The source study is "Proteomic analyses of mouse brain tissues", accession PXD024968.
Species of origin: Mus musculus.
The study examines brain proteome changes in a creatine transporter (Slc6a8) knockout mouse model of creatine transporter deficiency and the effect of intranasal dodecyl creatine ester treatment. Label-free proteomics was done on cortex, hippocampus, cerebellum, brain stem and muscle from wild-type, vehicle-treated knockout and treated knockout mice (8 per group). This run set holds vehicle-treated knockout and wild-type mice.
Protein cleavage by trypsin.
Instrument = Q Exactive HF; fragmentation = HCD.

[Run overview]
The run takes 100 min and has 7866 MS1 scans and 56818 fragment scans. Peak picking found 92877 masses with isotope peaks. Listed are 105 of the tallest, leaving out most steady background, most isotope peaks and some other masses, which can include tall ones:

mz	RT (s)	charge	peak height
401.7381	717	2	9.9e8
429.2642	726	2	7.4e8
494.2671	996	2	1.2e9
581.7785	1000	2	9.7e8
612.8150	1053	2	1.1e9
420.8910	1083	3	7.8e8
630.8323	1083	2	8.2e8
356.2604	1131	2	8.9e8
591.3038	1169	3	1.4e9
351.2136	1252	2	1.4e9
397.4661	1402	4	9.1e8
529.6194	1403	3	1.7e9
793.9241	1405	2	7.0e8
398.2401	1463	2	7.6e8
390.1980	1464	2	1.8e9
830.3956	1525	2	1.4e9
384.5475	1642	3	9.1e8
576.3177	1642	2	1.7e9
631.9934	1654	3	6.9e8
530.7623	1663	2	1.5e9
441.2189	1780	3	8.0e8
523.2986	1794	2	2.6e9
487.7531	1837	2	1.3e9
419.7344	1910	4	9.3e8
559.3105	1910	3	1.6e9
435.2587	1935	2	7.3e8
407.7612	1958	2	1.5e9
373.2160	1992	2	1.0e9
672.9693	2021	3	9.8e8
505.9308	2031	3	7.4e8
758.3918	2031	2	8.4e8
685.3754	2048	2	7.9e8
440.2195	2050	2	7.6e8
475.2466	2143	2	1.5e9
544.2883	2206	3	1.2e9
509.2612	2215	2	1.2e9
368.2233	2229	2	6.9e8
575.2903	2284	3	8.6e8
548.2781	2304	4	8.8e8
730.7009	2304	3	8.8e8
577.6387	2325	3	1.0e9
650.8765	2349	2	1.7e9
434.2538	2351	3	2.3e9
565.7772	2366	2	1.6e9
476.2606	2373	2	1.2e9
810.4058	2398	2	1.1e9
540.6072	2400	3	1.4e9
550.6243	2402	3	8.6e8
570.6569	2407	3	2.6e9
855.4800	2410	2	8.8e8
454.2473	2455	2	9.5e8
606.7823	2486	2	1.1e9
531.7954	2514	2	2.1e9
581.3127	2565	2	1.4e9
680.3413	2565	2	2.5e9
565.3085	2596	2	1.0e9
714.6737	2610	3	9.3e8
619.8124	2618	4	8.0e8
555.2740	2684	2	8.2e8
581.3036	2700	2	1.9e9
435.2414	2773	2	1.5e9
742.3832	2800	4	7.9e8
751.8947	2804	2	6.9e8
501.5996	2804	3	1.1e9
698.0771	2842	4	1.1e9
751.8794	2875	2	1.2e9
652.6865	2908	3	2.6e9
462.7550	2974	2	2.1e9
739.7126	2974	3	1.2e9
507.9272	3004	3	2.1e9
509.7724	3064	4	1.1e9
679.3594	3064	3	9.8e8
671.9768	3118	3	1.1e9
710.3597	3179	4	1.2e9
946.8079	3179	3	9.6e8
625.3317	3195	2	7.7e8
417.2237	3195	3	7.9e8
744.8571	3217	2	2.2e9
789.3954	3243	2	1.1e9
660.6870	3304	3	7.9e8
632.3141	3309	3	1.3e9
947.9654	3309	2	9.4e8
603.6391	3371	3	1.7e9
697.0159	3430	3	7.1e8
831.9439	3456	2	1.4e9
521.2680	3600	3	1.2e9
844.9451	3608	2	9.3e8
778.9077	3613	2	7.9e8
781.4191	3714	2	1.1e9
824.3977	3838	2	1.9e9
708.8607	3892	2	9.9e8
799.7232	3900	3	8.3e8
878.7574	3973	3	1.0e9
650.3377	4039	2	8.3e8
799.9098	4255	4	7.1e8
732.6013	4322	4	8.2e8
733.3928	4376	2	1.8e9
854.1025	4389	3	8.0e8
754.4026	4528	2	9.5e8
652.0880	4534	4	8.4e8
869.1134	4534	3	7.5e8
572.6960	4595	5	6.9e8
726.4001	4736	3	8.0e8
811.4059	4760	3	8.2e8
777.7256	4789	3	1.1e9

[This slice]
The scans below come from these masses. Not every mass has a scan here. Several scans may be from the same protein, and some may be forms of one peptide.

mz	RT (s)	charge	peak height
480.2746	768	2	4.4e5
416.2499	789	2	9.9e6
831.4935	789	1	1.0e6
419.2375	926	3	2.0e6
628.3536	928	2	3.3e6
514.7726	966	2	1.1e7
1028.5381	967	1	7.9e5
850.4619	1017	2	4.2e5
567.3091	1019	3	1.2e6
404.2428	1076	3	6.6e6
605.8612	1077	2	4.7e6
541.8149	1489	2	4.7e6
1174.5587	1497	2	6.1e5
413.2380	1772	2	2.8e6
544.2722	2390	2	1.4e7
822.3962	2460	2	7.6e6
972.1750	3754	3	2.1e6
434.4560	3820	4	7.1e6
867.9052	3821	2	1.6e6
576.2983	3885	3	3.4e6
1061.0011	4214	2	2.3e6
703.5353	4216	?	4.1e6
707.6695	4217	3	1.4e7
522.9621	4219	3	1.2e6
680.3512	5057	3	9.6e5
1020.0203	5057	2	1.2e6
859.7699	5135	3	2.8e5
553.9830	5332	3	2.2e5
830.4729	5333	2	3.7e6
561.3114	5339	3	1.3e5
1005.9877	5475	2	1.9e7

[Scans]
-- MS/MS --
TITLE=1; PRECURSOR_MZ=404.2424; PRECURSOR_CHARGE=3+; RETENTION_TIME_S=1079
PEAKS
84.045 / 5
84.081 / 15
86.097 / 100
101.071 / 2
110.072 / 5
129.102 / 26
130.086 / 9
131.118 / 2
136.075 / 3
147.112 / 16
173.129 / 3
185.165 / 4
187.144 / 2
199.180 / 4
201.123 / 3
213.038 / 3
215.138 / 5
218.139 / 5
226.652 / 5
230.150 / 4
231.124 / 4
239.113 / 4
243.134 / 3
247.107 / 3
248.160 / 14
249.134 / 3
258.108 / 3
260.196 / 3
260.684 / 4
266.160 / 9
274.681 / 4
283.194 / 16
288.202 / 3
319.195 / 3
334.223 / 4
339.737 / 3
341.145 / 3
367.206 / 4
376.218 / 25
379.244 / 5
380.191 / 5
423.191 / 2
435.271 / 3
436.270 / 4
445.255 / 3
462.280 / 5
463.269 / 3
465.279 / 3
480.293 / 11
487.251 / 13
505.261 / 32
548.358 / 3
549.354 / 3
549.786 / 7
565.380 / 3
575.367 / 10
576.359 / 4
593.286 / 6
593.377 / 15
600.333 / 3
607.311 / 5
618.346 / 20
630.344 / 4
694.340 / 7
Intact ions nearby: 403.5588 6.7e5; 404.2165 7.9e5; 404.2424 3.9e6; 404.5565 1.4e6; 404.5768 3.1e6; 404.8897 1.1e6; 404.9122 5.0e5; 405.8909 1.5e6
Matched peaks: 147.112 y(1); 248.160 y(2); 319.195 y(3); 376.218 y(4); 505.261 y(5); 618.346 y(6); 266.160 b(2); 367.206 b(3); 480.293 b(4); 593.377 b(5); 129.102 y(1)-H2O; 130.086 y(1)-NH3; 230.150 y(2)-H2O; 487.251 y(5)-H2O; 600.333 y(6)-H2O; 249.134 b(2)-NH3; 462.280 b(4)-H2O; 463.269 b(4)-NH3; 575.367 b(5)-H2O; 565.380 a(5); 187.144 TL-CO internal; 215.138 TL internal; 239.113 HT internal; 243.134 IE internal; 258.108 EGA internal; 465.279 HTLI internal; 84.045 immonium E-H2O; 84.081 immonium K-NH3; 86.097 immonium L/I; 110.072 immonium H
Putative IDs:
1. KHTLIIEGATK | firm
From: Myosin-binding protein C, slow-type (Mybpc1, D3YU50)

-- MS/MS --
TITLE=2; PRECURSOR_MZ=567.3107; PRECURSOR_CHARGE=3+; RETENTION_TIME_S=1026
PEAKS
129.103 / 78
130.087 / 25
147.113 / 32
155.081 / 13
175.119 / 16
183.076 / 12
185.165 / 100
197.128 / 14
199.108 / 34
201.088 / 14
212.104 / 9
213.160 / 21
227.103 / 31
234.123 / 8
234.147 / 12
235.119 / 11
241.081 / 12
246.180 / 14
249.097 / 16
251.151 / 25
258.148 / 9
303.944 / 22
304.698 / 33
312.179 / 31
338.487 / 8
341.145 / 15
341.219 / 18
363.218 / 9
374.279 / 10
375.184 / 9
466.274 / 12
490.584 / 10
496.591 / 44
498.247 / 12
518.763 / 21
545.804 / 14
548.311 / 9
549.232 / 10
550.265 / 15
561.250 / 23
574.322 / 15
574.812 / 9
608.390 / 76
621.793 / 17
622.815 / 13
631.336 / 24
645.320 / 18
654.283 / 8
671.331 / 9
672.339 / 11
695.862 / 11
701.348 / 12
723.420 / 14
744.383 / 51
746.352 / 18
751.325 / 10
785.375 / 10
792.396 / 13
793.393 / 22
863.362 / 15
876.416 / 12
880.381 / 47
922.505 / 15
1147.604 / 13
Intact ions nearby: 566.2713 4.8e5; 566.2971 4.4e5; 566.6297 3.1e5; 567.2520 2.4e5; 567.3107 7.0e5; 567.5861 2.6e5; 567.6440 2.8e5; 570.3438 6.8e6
Matched peaks: 147.113 y(1); 246.180 y(2); 374.279 y(3); 608.390 y(5); 304.698 y(5)^2; 723.420 y(6); 922.505 y(8); 545.804 y(10)^2; 1147.604 y(11); 574.322 y(11)^2; 631.336 y(12)^2; 695.862 y(13)^2; 744.383 y(14)^2; 496.591 y(14)^3; 213.160 b(2); 129.103 y(1)-H2O; 130.087 y(1)-NH3; 622.815 y(12)-NH3^2; 185.165 a(2); 341.145 PEN internal
Putative IDs:
1. VIPENGPAAQDPHKVK | firm
From: 2-oxoglutarate dehydrogenase complex component E1 (Ogdh, Q60597)

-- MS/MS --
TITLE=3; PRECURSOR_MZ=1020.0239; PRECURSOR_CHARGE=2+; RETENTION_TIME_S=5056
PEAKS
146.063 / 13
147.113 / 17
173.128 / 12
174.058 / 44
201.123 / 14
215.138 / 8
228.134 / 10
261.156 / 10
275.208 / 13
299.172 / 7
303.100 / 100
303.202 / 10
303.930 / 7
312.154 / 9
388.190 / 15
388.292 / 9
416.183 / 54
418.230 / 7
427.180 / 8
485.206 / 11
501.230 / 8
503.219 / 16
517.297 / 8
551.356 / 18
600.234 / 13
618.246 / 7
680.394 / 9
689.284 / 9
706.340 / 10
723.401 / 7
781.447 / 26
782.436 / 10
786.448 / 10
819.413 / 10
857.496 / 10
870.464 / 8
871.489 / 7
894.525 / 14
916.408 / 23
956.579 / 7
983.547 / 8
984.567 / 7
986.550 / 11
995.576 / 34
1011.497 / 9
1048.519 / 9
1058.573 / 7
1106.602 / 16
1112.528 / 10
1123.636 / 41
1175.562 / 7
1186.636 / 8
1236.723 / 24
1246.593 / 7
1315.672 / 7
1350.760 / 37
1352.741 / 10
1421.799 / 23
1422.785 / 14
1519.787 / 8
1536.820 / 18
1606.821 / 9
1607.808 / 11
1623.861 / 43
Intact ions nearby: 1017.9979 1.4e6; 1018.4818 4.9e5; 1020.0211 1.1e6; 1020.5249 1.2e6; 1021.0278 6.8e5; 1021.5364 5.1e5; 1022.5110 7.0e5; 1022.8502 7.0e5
Matched peaks: 147.113 y(1); 275.208 y(2); 388.292 y(3); 551.356 y(4); 680.394 y(5); 781.447 y(6); 894.525 y(7); 995.576 y(8); 1123.636 y(9); 1236.723 y(10); 1350.760 y(11); 1421.799 y(12); 1536.820 y(13); 1623.861 y(14); 174.058 b(1); 303.100 b(2); 416.183 b(3); 503.219 b(4); 618.246 b(5); 689.284 b(6); 916.408 b(8); 1106.602 y(9)-NH3; 1519.787 y(13)-NH3; 1606.821 y(14)-NH3; 485.206 b(4)-H2O; 600.234 b(5)-H2O; 146.063 a(1); 388.190 a(3); 1011.497 p-NH3^2; 173.128 LS-CO internal; 201.123 LS internal; 215.138 TL internal; 228.134 NL internal; 299.172 ANL internal
Putative IDs:
1. (+42.01)-MELSDANLQTLTEYLKK | firm
From: Exportin-2 (Cse1l, Q9ERK4)

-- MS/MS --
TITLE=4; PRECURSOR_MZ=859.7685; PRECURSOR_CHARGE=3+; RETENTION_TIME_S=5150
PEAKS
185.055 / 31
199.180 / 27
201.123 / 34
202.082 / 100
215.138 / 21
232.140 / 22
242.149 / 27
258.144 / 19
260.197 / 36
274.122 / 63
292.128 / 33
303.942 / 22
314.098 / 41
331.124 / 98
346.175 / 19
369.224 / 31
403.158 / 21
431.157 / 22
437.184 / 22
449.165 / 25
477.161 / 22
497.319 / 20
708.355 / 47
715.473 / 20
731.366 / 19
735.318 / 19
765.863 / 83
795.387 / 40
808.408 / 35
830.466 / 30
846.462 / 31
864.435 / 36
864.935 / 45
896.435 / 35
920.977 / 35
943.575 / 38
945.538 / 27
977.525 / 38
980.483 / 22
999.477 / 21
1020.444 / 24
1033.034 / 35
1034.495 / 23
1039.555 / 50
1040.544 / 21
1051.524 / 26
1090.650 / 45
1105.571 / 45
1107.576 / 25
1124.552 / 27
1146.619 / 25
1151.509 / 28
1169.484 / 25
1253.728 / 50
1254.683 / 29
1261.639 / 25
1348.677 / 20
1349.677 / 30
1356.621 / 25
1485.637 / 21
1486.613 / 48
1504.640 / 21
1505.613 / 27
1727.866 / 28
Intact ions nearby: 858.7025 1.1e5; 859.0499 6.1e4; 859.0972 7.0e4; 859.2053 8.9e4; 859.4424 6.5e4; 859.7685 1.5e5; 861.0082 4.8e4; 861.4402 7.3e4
Matched peaks: nothing assigned
Putative IDs: unknown

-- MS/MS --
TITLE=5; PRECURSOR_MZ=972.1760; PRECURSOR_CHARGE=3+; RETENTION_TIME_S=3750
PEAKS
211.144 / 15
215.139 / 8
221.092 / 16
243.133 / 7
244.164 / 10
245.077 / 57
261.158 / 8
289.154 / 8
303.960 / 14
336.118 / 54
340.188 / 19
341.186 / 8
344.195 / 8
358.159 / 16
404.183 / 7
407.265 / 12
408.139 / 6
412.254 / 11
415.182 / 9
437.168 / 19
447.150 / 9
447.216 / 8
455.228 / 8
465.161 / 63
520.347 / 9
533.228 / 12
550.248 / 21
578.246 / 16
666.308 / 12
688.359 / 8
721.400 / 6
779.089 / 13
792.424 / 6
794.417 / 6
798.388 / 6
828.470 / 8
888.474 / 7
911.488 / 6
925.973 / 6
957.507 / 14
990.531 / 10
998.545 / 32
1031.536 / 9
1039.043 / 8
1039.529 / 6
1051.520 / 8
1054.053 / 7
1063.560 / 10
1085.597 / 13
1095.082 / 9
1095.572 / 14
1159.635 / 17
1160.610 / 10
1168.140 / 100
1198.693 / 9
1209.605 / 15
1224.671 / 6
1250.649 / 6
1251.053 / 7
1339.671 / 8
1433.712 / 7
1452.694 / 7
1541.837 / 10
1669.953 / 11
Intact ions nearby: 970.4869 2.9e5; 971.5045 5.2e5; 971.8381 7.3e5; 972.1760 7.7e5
Matched peaks: nothing assigned
Putative IDs: no confident match

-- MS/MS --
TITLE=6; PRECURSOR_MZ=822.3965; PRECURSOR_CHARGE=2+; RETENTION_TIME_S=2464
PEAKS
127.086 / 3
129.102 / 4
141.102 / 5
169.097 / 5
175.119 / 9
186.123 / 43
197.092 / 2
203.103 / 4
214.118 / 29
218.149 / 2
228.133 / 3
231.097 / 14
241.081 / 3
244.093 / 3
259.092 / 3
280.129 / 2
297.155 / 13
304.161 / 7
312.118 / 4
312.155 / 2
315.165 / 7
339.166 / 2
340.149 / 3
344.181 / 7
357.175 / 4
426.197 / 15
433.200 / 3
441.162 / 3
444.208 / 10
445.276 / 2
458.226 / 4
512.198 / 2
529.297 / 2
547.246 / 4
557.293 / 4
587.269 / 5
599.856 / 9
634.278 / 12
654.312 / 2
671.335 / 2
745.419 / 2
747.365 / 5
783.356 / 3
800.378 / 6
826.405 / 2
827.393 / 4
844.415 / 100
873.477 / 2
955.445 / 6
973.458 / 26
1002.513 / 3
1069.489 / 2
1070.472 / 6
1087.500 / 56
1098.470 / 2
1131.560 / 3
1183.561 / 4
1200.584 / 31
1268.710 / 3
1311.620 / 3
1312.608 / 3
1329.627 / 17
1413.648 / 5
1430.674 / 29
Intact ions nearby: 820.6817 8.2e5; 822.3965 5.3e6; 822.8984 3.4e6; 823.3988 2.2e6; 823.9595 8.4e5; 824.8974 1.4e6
Matched peaks: 175.119 y(1); 304.161 y(2); 433.200 y(3); 547.246 y(4); 634.278 y(5); 747.365 y(6); 844.415 y(7); 973.458 y(8); 1087.500 y(9); 1200.584 y(10); 1329.627 y(11); 1430.674 y(12); 214.118 b(2); 315.165 b(3); 444.208 b(4); 557.293 b(5); 671.335 b(6); 800.378 b(7); 826.405 y(7)-H2O; 827.393 y(7)-NH3; 955.445 y(8)-H2O; 1069.489 y(9)-H2O; 1070.472 y(9)-NH3; 1183.561 y(10)-NH3; 1311.620 y(11)-H2O; 1312.608 y(11)-NH3; 1413.648 y(12)-NH3; 197.092 b(2)-NH3; 297.155 b(3)-H2O; 426.197 b(4)-H2O; 654.312 b(6)-NH3; 783.356 b(7)-NH3; 186.123 a(2); 529.297 a(5); 203.103 TE-CO internal; 228.133 LN internal; 231.097 TE internal; 241.081 EE-H2O internal; 244.093 NE internal; 259.092 EE internal; 339.166 ELN-H2O internal; 344.181 TEL internal; 357.175 ELN internal; 458.226 TELN internal
Putative IDs:
1. NVTELNEPLSNEER | firm
From: 14-3-3 protein gamma (Ywhag, P61982)

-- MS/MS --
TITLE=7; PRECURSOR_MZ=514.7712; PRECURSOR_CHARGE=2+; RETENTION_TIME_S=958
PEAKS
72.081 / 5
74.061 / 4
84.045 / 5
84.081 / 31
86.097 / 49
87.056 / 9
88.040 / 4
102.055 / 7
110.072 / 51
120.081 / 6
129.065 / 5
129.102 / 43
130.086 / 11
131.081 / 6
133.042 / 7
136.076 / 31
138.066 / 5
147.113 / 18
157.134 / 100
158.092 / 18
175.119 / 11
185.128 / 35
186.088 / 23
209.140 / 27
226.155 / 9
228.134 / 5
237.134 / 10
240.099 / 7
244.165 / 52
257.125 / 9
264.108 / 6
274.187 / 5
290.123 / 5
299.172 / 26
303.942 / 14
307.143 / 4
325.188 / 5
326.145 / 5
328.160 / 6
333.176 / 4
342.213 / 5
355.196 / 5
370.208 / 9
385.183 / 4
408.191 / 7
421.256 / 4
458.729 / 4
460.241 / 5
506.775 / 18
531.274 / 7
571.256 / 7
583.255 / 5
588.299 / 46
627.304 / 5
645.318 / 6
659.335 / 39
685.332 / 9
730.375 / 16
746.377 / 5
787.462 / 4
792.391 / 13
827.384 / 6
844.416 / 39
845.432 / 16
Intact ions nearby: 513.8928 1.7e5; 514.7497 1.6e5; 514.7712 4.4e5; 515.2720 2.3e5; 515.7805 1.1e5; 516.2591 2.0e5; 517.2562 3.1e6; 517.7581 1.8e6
Matched peaks: 147.113 y(1); 244.165 y(2); 460.241 y(4); 531.274 y(5); 588.299 y(6); 659.335 y(7); 730.375 y(8); 844.416 y(9); 185.128 b(2); 299.172 b(3); 370.208 b(4); 129.102 y(1)-H2O; 130.086 y(1)-NH3; 226.155 y(2)-H2O; 355.196 y(3)-H2O; 827.384 y(9)-NH3; 157.134 a(2); 342.213 a(4); 129.065 AG internal; 158.092 NA-CO internal; 186.088 NA internal; 228.134 IN internal; 257.125 NAA internal; 84.045 immonium E-H2O; 84.081 immonium K-NH3; 86.097 immonium L/I; 87.056 immonium N; 102.055 immonium E
Putative IDs:
1. AINAAGASEPK | firm
From: Myosin-binding protein C, slow-type (Mybpc1, D3YU50)

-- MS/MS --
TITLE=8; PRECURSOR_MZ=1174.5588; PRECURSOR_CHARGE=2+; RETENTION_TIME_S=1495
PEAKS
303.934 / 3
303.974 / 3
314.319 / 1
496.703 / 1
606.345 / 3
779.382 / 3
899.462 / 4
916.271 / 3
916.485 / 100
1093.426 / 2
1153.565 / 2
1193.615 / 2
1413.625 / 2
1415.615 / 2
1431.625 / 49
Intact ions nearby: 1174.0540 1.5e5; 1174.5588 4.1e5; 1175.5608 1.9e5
Matched peaks: nothing assigned
Putative IDs: unidentified

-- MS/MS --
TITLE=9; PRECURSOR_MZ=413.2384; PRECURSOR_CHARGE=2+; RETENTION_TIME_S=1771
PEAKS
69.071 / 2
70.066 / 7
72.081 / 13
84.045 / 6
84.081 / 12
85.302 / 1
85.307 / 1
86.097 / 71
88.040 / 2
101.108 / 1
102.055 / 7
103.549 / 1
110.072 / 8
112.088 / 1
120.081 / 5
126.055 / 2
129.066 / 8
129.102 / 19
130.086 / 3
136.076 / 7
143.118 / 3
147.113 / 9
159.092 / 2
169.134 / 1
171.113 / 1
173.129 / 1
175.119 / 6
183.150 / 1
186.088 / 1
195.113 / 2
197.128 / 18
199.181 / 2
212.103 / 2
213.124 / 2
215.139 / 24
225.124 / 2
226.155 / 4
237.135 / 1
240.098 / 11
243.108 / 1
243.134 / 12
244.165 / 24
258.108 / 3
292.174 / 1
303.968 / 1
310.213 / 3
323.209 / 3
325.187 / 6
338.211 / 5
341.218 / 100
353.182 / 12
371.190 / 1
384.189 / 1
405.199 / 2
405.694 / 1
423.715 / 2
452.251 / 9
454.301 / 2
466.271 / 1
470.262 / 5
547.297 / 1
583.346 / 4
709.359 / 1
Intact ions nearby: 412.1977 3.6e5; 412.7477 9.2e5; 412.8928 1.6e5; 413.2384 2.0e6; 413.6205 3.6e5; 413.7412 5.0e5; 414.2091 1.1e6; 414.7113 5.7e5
Matched peaks: 147.113 y(1); 244.165 y(2); 341.218 y(3); 470.262 y(4); 583.346 y(5); 292.174 y(5)^2; 243.134 b(2); 129.102 y(1)-H2O; 130.086 y(1)-NH3; 226.155 y(2)-H2O; 323.209 y(3)-H2O; 452.251 y(4)-H2O; 225.124 b(2)-H2O; 338.211 b(3)-H2O; 102.055 a(1); 215.139 a(2); 195.113 PP internal; 70.066 immonium P; 84.045 immonium E-H2O; 84.081 immonium K-NH3; 86.097 immonium L/I; 101.108 immonium K
Putative IDs:
1. EIIEPPK | firm
From: Myosin-binding protein C, slow-type (Mybpc1, D3YU50)

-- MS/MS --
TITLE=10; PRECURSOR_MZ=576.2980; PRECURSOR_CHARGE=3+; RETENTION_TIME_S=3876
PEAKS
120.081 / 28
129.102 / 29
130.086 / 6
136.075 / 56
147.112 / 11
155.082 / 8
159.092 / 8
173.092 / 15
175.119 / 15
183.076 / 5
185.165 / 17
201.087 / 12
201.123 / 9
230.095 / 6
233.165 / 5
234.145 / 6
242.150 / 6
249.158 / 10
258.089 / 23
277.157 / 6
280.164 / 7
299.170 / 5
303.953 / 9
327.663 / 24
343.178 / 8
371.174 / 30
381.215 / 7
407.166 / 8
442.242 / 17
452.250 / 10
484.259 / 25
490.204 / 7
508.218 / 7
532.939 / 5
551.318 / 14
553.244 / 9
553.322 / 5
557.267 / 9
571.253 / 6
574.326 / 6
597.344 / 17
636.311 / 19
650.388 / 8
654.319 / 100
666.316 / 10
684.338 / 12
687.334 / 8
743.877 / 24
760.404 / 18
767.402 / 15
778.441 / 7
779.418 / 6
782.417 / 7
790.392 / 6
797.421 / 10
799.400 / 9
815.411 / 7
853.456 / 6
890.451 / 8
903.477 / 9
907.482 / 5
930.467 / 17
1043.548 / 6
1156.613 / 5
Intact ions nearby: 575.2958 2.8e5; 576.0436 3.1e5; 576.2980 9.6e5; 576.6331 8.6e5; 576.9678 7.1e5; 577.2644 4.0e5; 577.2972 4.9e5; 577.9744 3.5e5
Matched peaks: 147.112 y(1); 442.242 y(4); 557.267 y(5); 654.319 y(6); 327.663 y(6)^2; 767.402 y(7); 930.467 y(8); 1043.548 y(9); 201.087 b(2); 571.253 b(5); 684.338 b(6); 797.421 b(7); 129.102 y(1)-H2O; 130.086 y(1)-NH3; 636.311 y(6)-H2O; 183.076 b(2)-H2O; 553.244 b(5)-H2O; 779.418 b(7)-H2O; 173.092 a(2); 230.095 PC(+57.02)-CO internal; 249.158 IY-CO internal; 258.089 PC(+57.02) internal; 277.157 IY internal; 371.174 PC(+57.02)I internal; 407.166 PDGH internal; 484.259 PC(+57.02)IL internal; 508.218 PDGHT internal; 597.344 PC(+57.02)ILI internal; 760.404 PC(+57.02)ILIY internal; 136.075 immonium Y
Putative IDs:
1. EAPC(+57.02)ILIYIPDGHTK | firm
From: Bifunctional glutamate/proline--tRNA ligase (Eprs1, Q8CGC7)

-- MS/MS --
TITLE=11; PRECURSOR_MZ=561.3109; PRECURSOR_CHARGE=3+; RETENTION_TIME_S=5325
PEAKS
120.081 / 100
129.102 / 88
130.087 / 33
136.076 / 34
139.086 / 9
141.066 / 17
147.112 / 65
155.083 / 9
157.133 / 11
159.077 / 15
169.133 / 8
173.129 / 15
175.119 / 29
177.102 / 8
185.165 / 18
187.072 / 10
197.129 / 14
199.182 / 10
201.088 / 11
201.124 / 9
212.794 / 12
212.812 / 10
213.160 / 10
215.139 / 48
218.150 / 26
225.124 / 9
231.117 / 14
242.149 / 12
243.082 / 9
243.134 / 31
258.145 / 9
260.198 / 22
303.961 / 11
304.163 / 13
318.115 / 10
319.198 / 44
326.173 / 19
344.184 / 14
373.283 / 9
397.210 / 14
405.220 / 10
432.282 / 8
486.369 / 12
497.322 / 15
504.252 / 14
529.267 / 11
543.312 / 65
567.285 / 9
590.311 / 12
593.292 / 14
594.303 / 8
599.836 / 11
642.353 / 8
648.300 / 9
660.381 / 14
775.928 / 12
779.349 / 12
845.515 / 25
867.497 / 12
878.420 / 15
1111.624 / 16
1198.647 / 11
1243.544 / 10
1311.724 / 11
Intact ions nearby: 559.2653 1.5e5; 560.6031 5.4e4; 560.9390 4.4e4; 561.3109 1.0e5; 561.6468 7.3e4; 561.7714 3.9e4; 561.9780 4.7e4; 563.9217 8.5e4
Matched peaks: 147.112 y(1); 260.198 y(2); 373.283 y(3); 486.369 y(4); 867.497 y(7); 1111.624 y(9); 1198.647 y(10); 599.836 y(10)^2; 1311.724 y(11); 243.134 b(2); 129.102 y(1)-H2O; 130.087 y(1)-NH3; 775.928 y(13)-H2O^2; 225.124 b(2)-H2O; 215.139 a(2); 120.081 immonium F
Putative IDs:
1. IEQLSPFPFDLLLK, carrying a sodium ion in place of a proton (+21.982 Da) at an undetermined site | good
From: 2-oxoglutarate dehydrogenase complex component E1 (Ogdh, Q60597)

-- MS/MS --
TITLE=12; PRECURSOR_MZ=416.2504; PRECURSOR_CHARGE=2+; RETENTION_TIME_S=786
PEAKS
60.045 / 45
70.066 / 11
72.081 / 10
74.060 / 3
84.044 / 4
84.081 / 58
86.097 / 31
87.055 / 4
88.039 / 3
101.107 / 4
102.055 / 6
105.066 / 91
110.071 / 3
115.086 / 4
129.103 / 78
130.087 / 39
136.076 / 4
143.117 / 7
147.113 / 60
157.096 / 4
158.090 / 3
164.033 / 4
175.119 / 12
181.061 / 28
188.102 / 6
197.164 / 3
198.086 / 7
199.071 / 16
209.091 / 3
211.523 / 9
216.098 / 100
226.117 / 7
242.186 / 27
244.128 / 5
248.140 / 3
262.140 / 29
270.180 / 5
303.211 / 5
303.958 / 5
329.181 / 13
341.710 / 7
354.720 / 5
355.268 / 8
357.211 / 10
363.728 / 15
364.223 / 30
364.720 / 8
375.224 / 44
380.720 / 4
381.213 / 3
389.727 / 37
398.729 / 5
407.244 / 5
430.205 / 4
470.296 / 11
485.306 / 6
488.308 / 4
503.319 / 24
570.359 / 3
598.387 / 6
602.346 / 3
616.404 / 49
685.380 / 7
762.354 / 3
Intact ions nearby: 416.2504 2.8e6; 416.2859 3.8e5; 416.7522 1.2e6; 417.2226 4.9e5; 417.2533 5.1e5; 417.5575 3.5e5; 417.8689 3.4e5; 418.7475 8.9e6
Matched peaks: 147.113 y(1); 262.140 y(2); 375.224 y(3); 503.319 y(4); 616.404 y(5); 216.098 b(2); 329.181 b(3); 570.359 b(5); 129.103 y(1)-H2O; 130.087 y(1)-NH3; 244.128 y(2)-H2O; 357.211 y(3)-H2O; 485.306 y(4)-H2O; 598.387 y(5)-H2O; 363.728 y(6)-H2O^2; 364.223 y(6)-NH3^2; 198.086 b(2)-H2O; 199.071 b(2)-NH3; 60.045 a(1); 188.102 a(2); 407.244 p-H2O^2; 242.186 LK internal; 355.268 LKI internal; 470.296 LKID internal; 84.044 immonium Q-NH3; 84.081 immonium K-NH3; 86.097 immonium L/I; 88.039 immonium D; 101.107 immonium K
Putative IDs:
1. SQLKIDK | firm
From: Cytochrome b-c1 complex subunit 2, mitochondrial (Uqcrc2, Q9DB77)

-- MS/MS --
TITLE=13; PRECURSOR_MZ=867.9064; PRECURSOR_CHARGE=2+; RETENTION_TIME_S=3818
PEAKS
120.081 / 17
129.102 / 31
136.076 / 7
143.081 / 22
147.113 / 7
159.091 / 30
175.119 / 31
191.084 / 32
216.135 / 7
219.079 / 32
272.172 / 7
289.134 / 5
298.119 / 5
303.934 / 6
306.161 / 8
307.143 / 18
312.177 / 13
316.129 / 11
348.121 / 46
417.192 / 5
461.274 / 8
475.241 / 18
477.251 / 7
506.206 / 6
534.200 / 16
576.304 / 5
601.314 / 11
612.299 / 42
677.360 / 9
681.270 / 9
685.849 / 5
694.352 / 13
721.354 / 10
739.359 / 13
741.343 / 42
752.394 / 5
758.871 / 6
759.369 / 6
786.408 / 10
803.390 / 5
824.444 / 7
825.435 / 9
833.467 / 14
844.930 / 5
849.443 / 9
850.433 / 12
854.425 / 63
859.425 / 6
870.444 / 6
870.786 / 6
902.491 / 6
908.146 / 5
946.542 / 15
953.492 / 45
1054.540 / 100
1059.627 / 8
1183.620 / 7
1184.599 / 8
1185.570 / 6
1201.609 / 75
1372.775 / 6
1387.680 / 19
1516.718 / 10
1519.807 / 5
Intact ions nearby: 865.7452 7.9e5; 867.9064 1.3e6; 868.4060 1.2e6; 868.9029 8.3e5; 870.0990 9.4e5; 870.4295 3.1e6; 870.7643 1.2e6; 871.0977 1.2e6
Matched peaks: 175.119 y(1); 312.177 y(2); 475.241 y(3); 612.299 y(4); 741.343 y(5); 854.425 y(6); 953.492 y(7); 477.251 y(7)^2; 1054.540 y(8); 1201.609 y(9); 601.314 y(9)^2; 1387.680 y(10); 694.352 y(10)^2; 1516.718 y(11); 758.871 y(11)^2; 219.079 b(2); 348.121 b(3); 534.200 b(4); 681.270 b(5); 191.084 a(2); 506.206 a(4); 298.119 EW-H2O internal; 316.129 EW internal; 461.274 FTVI internal; 120.081 immonium F; 136.076 immonium Y; 159.091 immonium W; 759.369 y(11)^2 13C
Putative IDs:
1. SMEWFTVIEHYHR | firm
From: Myosin-binding protein C, slow-type (Mybpc1, D3YU50)

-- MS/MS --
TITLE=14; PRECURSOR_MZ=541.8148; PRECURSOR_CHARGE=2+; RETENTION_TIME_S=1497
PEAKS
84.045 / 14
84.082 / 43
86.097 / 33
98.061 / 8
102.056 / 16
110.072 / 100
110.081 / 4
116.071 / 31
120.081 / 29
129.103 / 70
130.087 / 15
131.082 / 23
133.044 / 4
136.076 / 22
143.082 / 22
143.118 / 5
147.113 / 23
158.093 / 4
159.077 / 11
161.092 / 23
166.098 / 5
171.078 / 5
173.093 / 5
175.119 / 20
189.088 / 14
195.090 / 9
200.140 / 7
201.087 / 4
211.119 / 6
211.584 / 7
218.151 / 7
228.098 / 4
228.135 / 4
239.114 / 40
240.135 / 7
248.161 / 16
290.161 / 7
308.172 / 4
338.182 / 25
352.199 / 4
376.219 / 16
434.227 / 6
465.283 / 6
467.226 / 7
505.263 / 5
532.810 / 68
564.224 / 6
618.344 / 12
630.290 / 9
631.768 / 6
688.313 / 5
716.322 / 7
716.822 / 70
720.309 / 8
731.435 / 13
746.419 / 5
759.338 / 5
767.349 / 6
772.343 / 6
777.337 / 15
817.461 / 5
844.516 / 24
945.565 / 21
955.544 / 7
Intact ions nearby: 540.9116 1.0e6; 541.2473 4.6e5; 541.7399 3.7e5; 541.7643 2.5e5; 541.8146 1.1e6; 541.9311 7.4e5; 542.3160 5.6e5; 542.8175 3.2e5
Compared with scan 1, this peptide measures about 128.09 Da lighter. The peaks in common include scan 1's y(1), y(2), y(4), y(5) and y(6). Shifted by that mass: scan 1's b(3) to 239.114 (b(2) here), b(4) to 352.199 (b(3) here), b(5) to 465.283 (b(4) here).
Matched peaks: 147.113 y(1); 248.161 y(2); 376.219 y(4); 505.263 y(5); 618.344 y(6); 731.435 y(7); 844.516 y(8); 945.565 y(9); 239.114 b(2); 352.199 b(3); 465.283 b(4); 129.103 y(1)-H2O; 130.087 y(1)-NH3; 746.419 b(7)-H2O; 817.461 b(8)-H2O; 211.119 a(2); 532.810 p-H2O^2; 84.045 immonium E-H2O; 84.082 immonium K-NH3; 86.097 immonium L/I; 102.056 immonium E; 110.072 immonium H
Putative IDs:
1. HTLIIEGATK | firm
From: Myosin-binding protein C, slow-type (Mybpc1, D3YU50)

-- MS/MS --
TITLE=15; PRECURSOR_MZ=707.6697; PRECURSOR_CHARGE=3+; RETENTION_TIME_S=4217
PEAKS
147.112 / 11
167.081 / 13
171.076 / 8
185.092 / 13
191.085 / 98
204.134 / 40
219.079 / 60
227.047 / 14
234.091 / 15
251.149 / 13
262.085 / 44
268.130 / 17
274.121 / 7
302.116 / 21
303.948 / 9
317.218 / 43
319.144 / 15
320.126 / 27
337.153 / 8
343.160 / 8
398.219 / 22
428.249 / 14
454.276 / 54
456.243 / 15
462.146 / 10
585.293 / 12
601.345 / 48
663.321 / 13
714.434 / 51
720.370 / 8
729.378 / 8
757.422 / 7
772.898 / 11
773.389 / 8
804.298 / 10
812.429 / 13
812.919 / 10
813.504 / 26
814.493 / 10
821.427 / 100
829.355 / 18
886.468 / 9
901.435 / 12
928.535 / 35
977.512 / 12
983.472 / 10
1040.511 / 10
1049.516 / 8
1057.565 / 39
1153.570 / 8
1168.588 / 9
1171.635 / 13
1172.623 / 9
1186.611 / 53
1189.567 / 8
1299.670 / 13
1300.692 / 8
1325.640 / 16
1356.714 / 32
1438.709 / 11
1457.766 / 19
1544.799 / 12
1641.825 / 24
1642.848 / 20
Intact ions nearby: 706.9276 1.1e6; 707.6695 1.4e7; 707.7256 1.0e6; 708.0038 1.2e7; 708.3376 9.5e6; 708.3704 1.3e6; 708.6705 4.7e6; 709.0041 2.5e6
Matched peaks: 147.112 y(1); 204.134 y(2); 317.218 y(3); 454.276 y(4); 601.345 y(5); 714.434 y(6); 813.504 y(7); 928.535 y(8); 1057.565 y(9); 1186.611 y(10); 1356.714 y(12); 1457.766 y(13); 729.378 y(13)^2; 1544.799 y(14); 772.898 y(14)^2; 1641.825 y(15); 821.427 y(15)^2; 901.435 y(16)^2; 219.079 b(2); 320.126 b(3); 1168.588 y(10)-H2O; 585.293 y(10)-NH3^2; 720.370 y(13)-H2O^2; 812.429 y(15)-H2O^2; 812.919 y(15)-NH3^2; 302.116 b(3)-H2O; 462.146 b(4)-H2O; 804.298 b(8)-H2O; 191.085 a(2); 167.081 PS-H2O internal; 185.092 PS internal; 234.091 TC(+57.02)-CO internal; 251.149 HI internal; 262.085 TC(+57.02) internal; 343.160 PSTG internal; 398.219 LFH internal; 456.243 PSTGL internal
Putative IDs:
1. SMTC(+57.02)PSTGLEEDVLFHIGK | firm
From: 2-oxoglutarate dehydrogenase complex component E1 (Ogdh, Q60597)

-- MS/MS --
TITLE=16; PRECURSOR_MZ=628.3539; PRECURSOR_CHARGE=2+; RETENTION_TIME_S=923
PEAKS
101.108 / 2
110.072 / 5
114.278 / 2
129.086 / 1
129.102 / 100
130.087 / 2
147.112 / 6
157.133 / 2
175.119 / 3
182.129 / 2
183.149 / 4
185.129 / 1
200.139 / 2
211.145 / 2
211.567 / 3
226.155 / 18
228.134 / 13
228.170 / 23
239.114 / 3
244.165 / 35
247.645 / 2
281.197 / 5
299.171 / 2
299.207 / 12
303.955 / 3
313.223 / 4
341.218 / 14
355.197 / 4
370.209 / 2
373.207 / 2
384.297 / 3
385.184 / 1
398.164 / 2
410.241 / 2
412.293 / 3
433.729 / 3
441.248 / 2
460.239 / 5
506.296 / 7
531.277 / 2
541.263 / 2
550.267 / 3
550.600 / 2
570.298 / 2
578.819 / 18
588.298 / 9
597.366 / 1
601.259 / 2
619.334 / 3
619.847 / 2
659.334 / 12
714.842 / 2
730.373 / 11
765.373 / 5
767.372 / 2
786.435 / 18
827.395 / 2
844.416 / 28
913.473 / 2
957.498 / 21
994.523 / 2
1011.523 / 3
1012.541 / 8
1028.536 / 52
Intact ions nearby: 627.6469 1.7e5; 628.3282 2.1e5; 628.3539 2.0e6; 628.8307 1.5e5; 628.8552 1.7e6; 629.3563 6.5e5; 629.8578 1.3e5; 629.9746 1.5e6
Relative to scan 7, the neutral mass is about 227.17 Da heavier. Shared peaks include scan 7's y(1), y(2), y(4), y(5), y(6), y(7), y(8) and y(9). Shifted by that mass: scan 7's b(2) to 412.293 (b(4) here), b(4) to 597.366 (b(6) here).
Matched peaks: 147.112 y(1); 244.165 y(2); 373.207 y(3); 460.239 y(4); 531.277 y(5); 588.298 y(6); 659.334 y(7); 730.373 y(8); 844.416 y(9); 957.498 y(10); 1028.536 y(11); 578.819 y(12)^2; 228.170 b(2); 299.207 b(3); 412.293 b(4); 597.366 b(6); 1012.541 b(11); 129.102 y(1)-H2O; 130.087 y(1)-NH3; 226.155 y(2)-H2O; 355.197 y(3)-H2O; 827.395 y(9)-NH3; 211.145 b(2)-NH3; 281.197 b(3)-H2O; 994.523 b(11)-H2O; 384.297 a(4); 157.133 AI-CO internal; 185.129 AI internal; 200.139 KA internal; 228.134 IN internal; 299.171 AIN internal; 313.223 KAI internal; 370.209 AINA internal; 101.108 immonium K
Putative IDs:
1. VKAINAAGASEPK | firm
From: Myosin-binding protein C, slow-type (Mybpc1, D3YU50)

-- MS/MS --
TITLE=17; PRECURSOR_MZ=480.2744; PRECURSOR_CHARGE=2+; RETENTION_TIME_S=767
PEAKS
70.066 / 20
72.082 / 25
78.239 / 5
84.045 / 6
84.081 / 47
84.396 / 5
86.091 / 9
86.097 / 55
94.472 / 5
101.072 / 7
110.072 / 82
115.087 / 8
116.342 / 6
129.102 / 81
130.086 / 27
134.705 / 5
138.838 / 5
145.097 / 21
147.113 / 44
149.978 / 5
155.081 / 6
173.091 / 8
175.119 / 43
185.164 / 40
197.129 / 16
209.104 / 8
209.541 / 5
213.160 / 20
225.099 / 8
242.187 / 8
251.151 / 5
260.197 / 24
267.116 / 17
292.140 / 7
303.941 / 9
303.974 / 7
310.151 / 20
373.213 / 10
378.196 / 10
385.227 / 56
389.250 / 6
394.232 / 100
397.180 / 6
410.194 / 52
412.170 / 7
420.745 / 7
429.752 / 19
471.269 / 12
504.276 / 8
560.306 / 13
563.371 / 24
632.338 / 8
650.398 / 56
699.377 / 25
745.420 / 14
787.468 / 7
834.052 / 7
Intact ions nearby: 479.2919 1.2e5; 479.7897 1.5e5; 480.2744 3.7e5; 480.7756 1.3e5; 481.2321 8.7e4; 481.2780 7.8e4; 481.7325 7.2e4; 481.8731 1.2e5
Matched peaks: 175.119 y(1); 563.371 y(4); 650.398 y(5); 787.468 y(6); 394.232 y(6)^2; 429.752 y(7)^2; 173.091 b(2); 310.151 b(3); 397.180 b(4); 385.227 y(6)-H2O^2; 420.745 y(7)-H2O^2; 155.081 b(2)-H2O; 292.140 b(3)-H2O; 145.097 a(2); 471.269 p-H2O^2; 209.104 AH internal; 225.099 HS internal; 84.081 immonium K-NH3; 86.097 immonium L/I; 110.072 immonium H
Putative IDs:
1. TAHSLFKR | firm
From: Exportin-2 (Cse1l, Q9ERK4)

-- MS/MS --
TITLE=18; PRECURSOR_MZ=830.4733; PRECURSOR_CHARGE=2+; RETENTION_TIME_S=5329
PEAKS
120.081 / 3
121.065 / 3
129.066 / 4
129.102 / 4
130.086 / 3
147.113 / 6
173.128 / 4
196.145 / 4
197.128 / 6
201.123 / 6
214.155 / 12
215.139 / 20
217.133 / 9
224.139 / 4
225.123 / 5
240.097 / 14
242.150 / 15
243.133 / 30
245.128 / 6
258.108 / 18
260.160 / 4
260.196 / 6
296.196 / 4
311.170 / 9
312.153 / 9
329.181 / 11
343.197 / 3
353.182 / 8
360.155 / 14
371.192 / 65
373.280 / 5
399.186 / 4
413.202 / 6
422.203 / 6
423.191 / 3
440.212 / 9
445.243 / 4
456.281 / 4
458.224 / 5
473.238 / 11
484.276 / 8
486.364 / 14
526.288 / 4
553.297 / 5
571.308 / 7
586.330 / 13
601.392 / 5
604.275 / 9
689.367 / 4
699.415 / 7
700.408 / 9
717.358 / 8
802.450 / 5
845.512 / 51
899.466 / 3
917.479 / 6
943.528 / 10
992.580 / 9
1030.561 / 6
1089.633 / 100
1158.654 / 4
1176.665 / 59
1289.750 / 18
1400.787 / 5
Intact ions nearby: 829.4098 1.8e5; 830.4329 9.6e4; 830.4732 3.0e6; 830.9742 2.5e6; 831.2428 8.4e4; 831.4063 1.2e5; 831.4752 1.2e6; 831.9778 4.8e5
Compared with scan 11, the neutral mass is about 21.98 Da lighter. Shared peaks include scan 11's b(2), y(1), y(2), y(3) and y(4). Shifted by that mass: that scan's y(7) to 845.512, y(9) to 1089.633, y(10) to 1176.665, y(11) to 1289.750.
Matched peaks: 147.113 y(1); 260.196 y(2); 373.280 y(3); 486.364 y(4); 601.392 y(5); 845.512 y(7); 992.580 y(8); 1089.633 y(9); 1176.665 y(10); 1289.750 y(11); 243.133 b(2); 371.192 b(3); 484.276 b(4); 571.308 b(5); 129.102 y(1)-H2O; 130.086 y(1)-NH3; 1158.654 y(10)-H2O; 1400.787 y(12)-NH3; 700.408 y(12)-H2O^2; 225.123 b(2)-H2O; 353.182 b(3)-H2O; 553.297 b(5)-H2O; 215.139 a(2); 343.197 a(3); 456.281 a(4); 173.128 LS-CO internal; 201.123 LS internal; 214.155 QL-CO internal; 217.133 PF-CO internal; 240.097 EQ-H2O internal; 242.150 QL internal; 245.128 PF internal; 258.108 EQ internal; 311.170 QLS-H2O internal; 329.181 QLS internal; 360.155 PFD internal; 445.243 LSPF internal; 458.224 EQLS internal; 473.238 PFDL internal; 604.275 PFPFD internal; 717.358 PFPFDL internal; 120.081 immonium F
Putative IDs:
1. IEQLSPFPFDLLLK | firm
From: 2-oxoglutarate dehydrogenase complex component E1 (Ogdh, Q60597)

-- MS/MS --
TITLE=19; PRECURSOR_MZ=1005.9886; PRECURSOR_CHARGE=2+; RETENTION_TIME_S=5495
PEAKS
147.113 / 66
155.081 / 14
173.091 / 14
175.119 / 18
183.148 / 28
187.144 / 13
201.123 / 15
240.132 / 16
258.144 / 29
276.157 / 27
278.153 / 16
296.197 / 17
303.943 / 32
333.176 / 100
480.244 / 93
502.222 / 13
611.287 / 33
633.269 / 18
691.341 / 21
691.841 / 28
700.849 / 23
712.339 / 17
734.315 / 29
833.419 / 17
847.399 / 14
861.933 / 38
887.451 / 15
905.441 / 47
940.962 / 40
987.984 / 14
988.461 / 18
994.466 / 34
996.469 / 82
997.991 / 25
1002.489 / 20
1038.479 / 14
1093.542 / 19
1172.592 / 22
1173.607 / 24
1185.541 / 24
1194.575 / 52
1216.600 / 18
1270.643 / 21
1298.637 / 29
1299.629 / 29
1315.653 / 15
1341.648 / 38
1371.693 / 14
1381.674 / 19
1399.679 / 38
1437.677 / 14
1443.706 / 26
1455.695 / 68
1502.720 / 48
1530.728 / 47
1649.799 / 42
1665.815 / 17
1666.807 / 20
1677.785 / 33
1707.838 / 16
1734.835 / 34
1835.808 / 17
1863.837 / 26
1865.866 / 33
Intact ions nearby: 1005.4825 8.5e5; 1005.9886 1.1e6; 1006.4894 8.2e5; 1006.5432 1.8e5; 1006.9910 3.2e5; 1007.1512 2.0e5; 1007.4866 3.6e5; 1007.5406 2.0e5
Matched peaks: nothing assigned
Putative IDs: not identified

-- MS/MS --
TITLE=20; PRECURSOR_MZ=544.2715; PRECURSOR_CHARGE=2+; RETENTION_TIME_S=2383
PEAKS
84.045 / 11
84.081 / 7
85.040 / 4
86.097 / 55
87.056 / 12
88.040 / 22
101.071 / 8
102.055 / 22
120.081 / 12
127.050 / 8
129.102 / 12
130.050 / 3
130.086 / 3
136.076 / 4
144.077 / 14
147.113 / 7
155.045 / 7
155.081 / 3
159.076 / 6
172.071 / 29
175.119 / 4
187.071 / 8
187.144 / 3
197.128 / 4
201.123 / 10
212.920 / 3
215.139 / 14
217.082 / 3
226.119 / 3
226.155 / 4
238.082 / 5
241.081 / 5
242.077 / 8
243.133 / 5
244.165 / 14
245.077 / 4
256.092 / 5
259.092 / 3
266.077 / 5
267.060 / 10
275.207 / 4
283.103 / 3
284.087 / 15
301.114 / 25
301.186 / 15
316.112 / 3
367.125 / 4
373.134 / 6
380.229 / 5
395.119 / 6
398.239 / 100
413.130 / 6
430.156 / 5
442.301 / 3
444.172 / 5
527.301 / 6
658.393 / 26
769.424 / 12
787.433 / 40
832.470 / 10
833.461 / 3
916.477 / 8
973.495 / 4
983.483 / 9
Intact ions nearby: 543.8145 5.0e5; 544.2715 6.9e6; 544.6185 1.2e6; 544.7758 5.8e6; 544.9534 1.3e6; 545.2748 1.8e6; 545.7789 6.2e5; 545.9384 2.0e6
Matched peaks: 147.113 y(1); 244.165 y(2); 301.186 y(3); 398.239 y(4); 658.393 y(6); 787.433 y(7); 916.477 y(8); 973.495 y(9); 172.071 b(2); 301.114 b(3); 430.156 b(4); 129.102 y(1)-H2O; 130.086 y(1)-NH3; 226.155 y(2)-H2O; 380.229 y(4)-H2O; 769.424 y(7)-H2O; 155.045 b(2)-NH3; 283.103 b(3)-H2O; 284.087 b(3)-NH3; 413.130 b(4)-NH3; 87.056 a(1); 144.077 a(2); 155.081 PG internal; 159.076 GE-CO internal; 187.071 GE internal; 215.139 EI-CO internal; 241.081 EE-H2O internal; 243.133 EI internal; 259.092 EE internal; 316.112 GEE internal; 84.045 immonium E-H2O; 84.081 immonium K-NH3; 86.097 immonium L/I; 102.055 immonium E; 120.081 immonium F
Putative IDs:
1. NGEEIFPGPK | good
From: Myosin-binding protein C, slow-type (Mybpc1, D3YU50)

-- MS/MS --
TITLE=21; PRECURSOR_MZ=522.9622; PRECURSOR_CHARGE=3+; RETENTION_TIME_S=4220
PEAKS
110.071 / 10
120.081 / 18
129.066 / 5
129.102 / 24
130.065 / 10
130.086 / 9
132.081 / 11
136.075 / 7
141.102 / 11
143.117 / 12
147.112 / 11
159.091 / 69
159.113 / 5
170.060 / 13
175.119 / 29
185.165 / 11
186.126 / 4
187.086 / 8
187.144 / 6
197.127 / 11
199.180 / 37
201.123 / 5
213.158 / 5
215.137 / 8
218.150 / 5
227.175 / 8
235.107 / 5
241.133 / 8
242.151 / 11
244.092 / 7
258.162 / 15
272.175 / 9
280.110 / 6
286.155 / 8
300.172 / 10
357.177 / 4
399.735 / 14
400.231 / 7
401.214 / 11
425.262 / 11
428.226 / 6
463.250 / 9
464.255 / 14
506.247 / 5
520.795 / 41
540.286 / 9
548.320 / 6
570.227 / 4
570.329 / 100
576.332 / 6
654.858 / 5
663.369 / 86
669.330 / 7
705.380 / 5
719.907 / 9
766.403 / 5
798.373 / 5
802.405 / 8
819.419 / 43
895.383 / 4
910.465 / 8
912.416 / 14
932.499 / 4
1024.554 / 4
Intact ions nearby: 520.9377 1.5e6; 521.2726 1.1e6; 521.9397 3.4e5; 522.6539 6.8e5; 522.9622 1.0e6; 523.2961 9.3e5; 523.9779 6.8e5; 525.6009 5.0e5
Matched peaks: 175.119 y(1); 401.214 y(3); 399.735 y(6)^2; 464.255 y(7)^2; 520.795 y(8)^2; 570.329 y(9)^2; 663.369 y(10)^2; 719.907 y(11)^2; 129.066 b(2); 242.151 b(3); 428.226 b(4); 540.286 y(4)-NH3; 910.465 y(7)-NH3; 654.858 y(10)-NH3^2; 400.231 a(4); 185.165 VL-CO internal; 213.158 VL internal; 258.162 WV-CO internal; 272.175 LW-CO internal; 286.155 WV internal; 300.172 LW internal; 159.091 immonium W
Putative IDs:
1. GALWVLEQLRPER | firm
From: Endonuclease G, mitochondrial (Endog, O08600)

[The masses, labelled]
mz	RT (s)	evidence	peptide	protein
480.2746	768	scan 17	TAHSLFKR	Cse1l
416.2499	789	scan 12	SQLKIDK	Uqcrc2
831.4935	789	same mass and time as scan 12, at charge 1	SQLKIDK	Uqcrc2
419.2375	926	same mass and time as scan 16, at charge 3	VKAINAAGASEPK	Mybpc1
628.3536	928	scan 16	VKAINAAGASEPK	Mybpc1
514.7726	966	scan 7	AINAAGASEPK	Mybpc1
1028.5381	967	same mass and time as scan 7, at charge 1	AINAAGASEPK	Mybpc1
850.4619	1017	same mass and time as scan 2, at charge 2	VIPENGPAAQDPHKVK	Ogdh
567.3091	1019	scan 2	VIPENGPAAQDPHKVK	Ogdh
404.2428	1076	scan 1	KHTLIIEGATK	Mybpc1
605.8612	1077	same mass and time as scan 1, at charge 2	KHTLIIEGATK	Mybpc1
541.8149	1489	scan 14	HTLIIEGATK	Mybpc1
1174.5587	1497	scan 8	unlabelled	-
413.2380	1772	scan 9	EIIEPPK	Mybpc1
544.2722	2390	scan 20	NGEEIFPGPK	Mybpc1
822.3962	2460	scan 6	NVTELNEPLSNEER	Ywhag
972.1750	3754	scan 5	unlabelled	-
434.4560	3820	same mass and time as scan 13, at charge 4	SMEWFTVIEHYHR	Mybpc1
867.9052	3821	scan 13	SMEWFTVIEHYHR	Mybpc1
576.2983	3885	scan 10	EAPC(+57.02)ILIYIPDGHTK	Eprs1
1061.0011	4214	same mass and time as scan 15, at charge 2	SMTC(+57.02)PSTGLEEDVLFHIGK	Ogdh
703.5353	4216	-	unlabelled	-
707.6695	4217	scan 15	SMTC(+57.02)PSTGLEEDVLFHIGK	Ogdh
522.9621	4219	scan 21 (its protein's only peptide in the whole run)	GALWVLEQLRPER	Endog (rests on one peptide)
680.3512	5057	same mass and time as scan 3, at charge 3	(+42.01)-MELSDANLQTLTEYLKK	Cse1l
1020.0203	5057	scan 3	(+42.01)-MELSDANLQTLTEYLKK	Cse1l
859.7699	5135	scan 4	unlabelled	-
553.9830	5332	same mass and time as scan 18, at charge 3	IEQLSPFPFDLLLK	Ogdh
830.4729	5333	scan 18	IEQLSPFPFDLLLK	Ogdh
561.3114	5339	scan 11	IEQLSPFPFDLLLK with a sodium ion in place of a proton (+21.982 Da); the site is not settled	Ogdh
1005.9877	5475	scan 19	unlabelled	-

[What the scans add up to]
- Scans 1, 7, 9, 13, 14, 16 and 20: 7 peptides of Myosin-binding protein C, slow-type (Mybpc1, D3YU50). These scans cover residues 364-373, 384-394, 779-791, 801-807 and 944-956 of its 1127 residues.
- Scans 2, 11, 15 and 18: 3 peptides of 2-oxoglutarate dehydrogenase complex component E1 (Ogdh, Q60597). These scans cover residues 601-619, 884-899 and 930-943 of its 1023 residues.
- Scans 3 and 17: 2 peptides of Exportin-2 (Cse1l, Q9ERK4). These scans cover residues 1-17 and 152-159 of its 971 residues.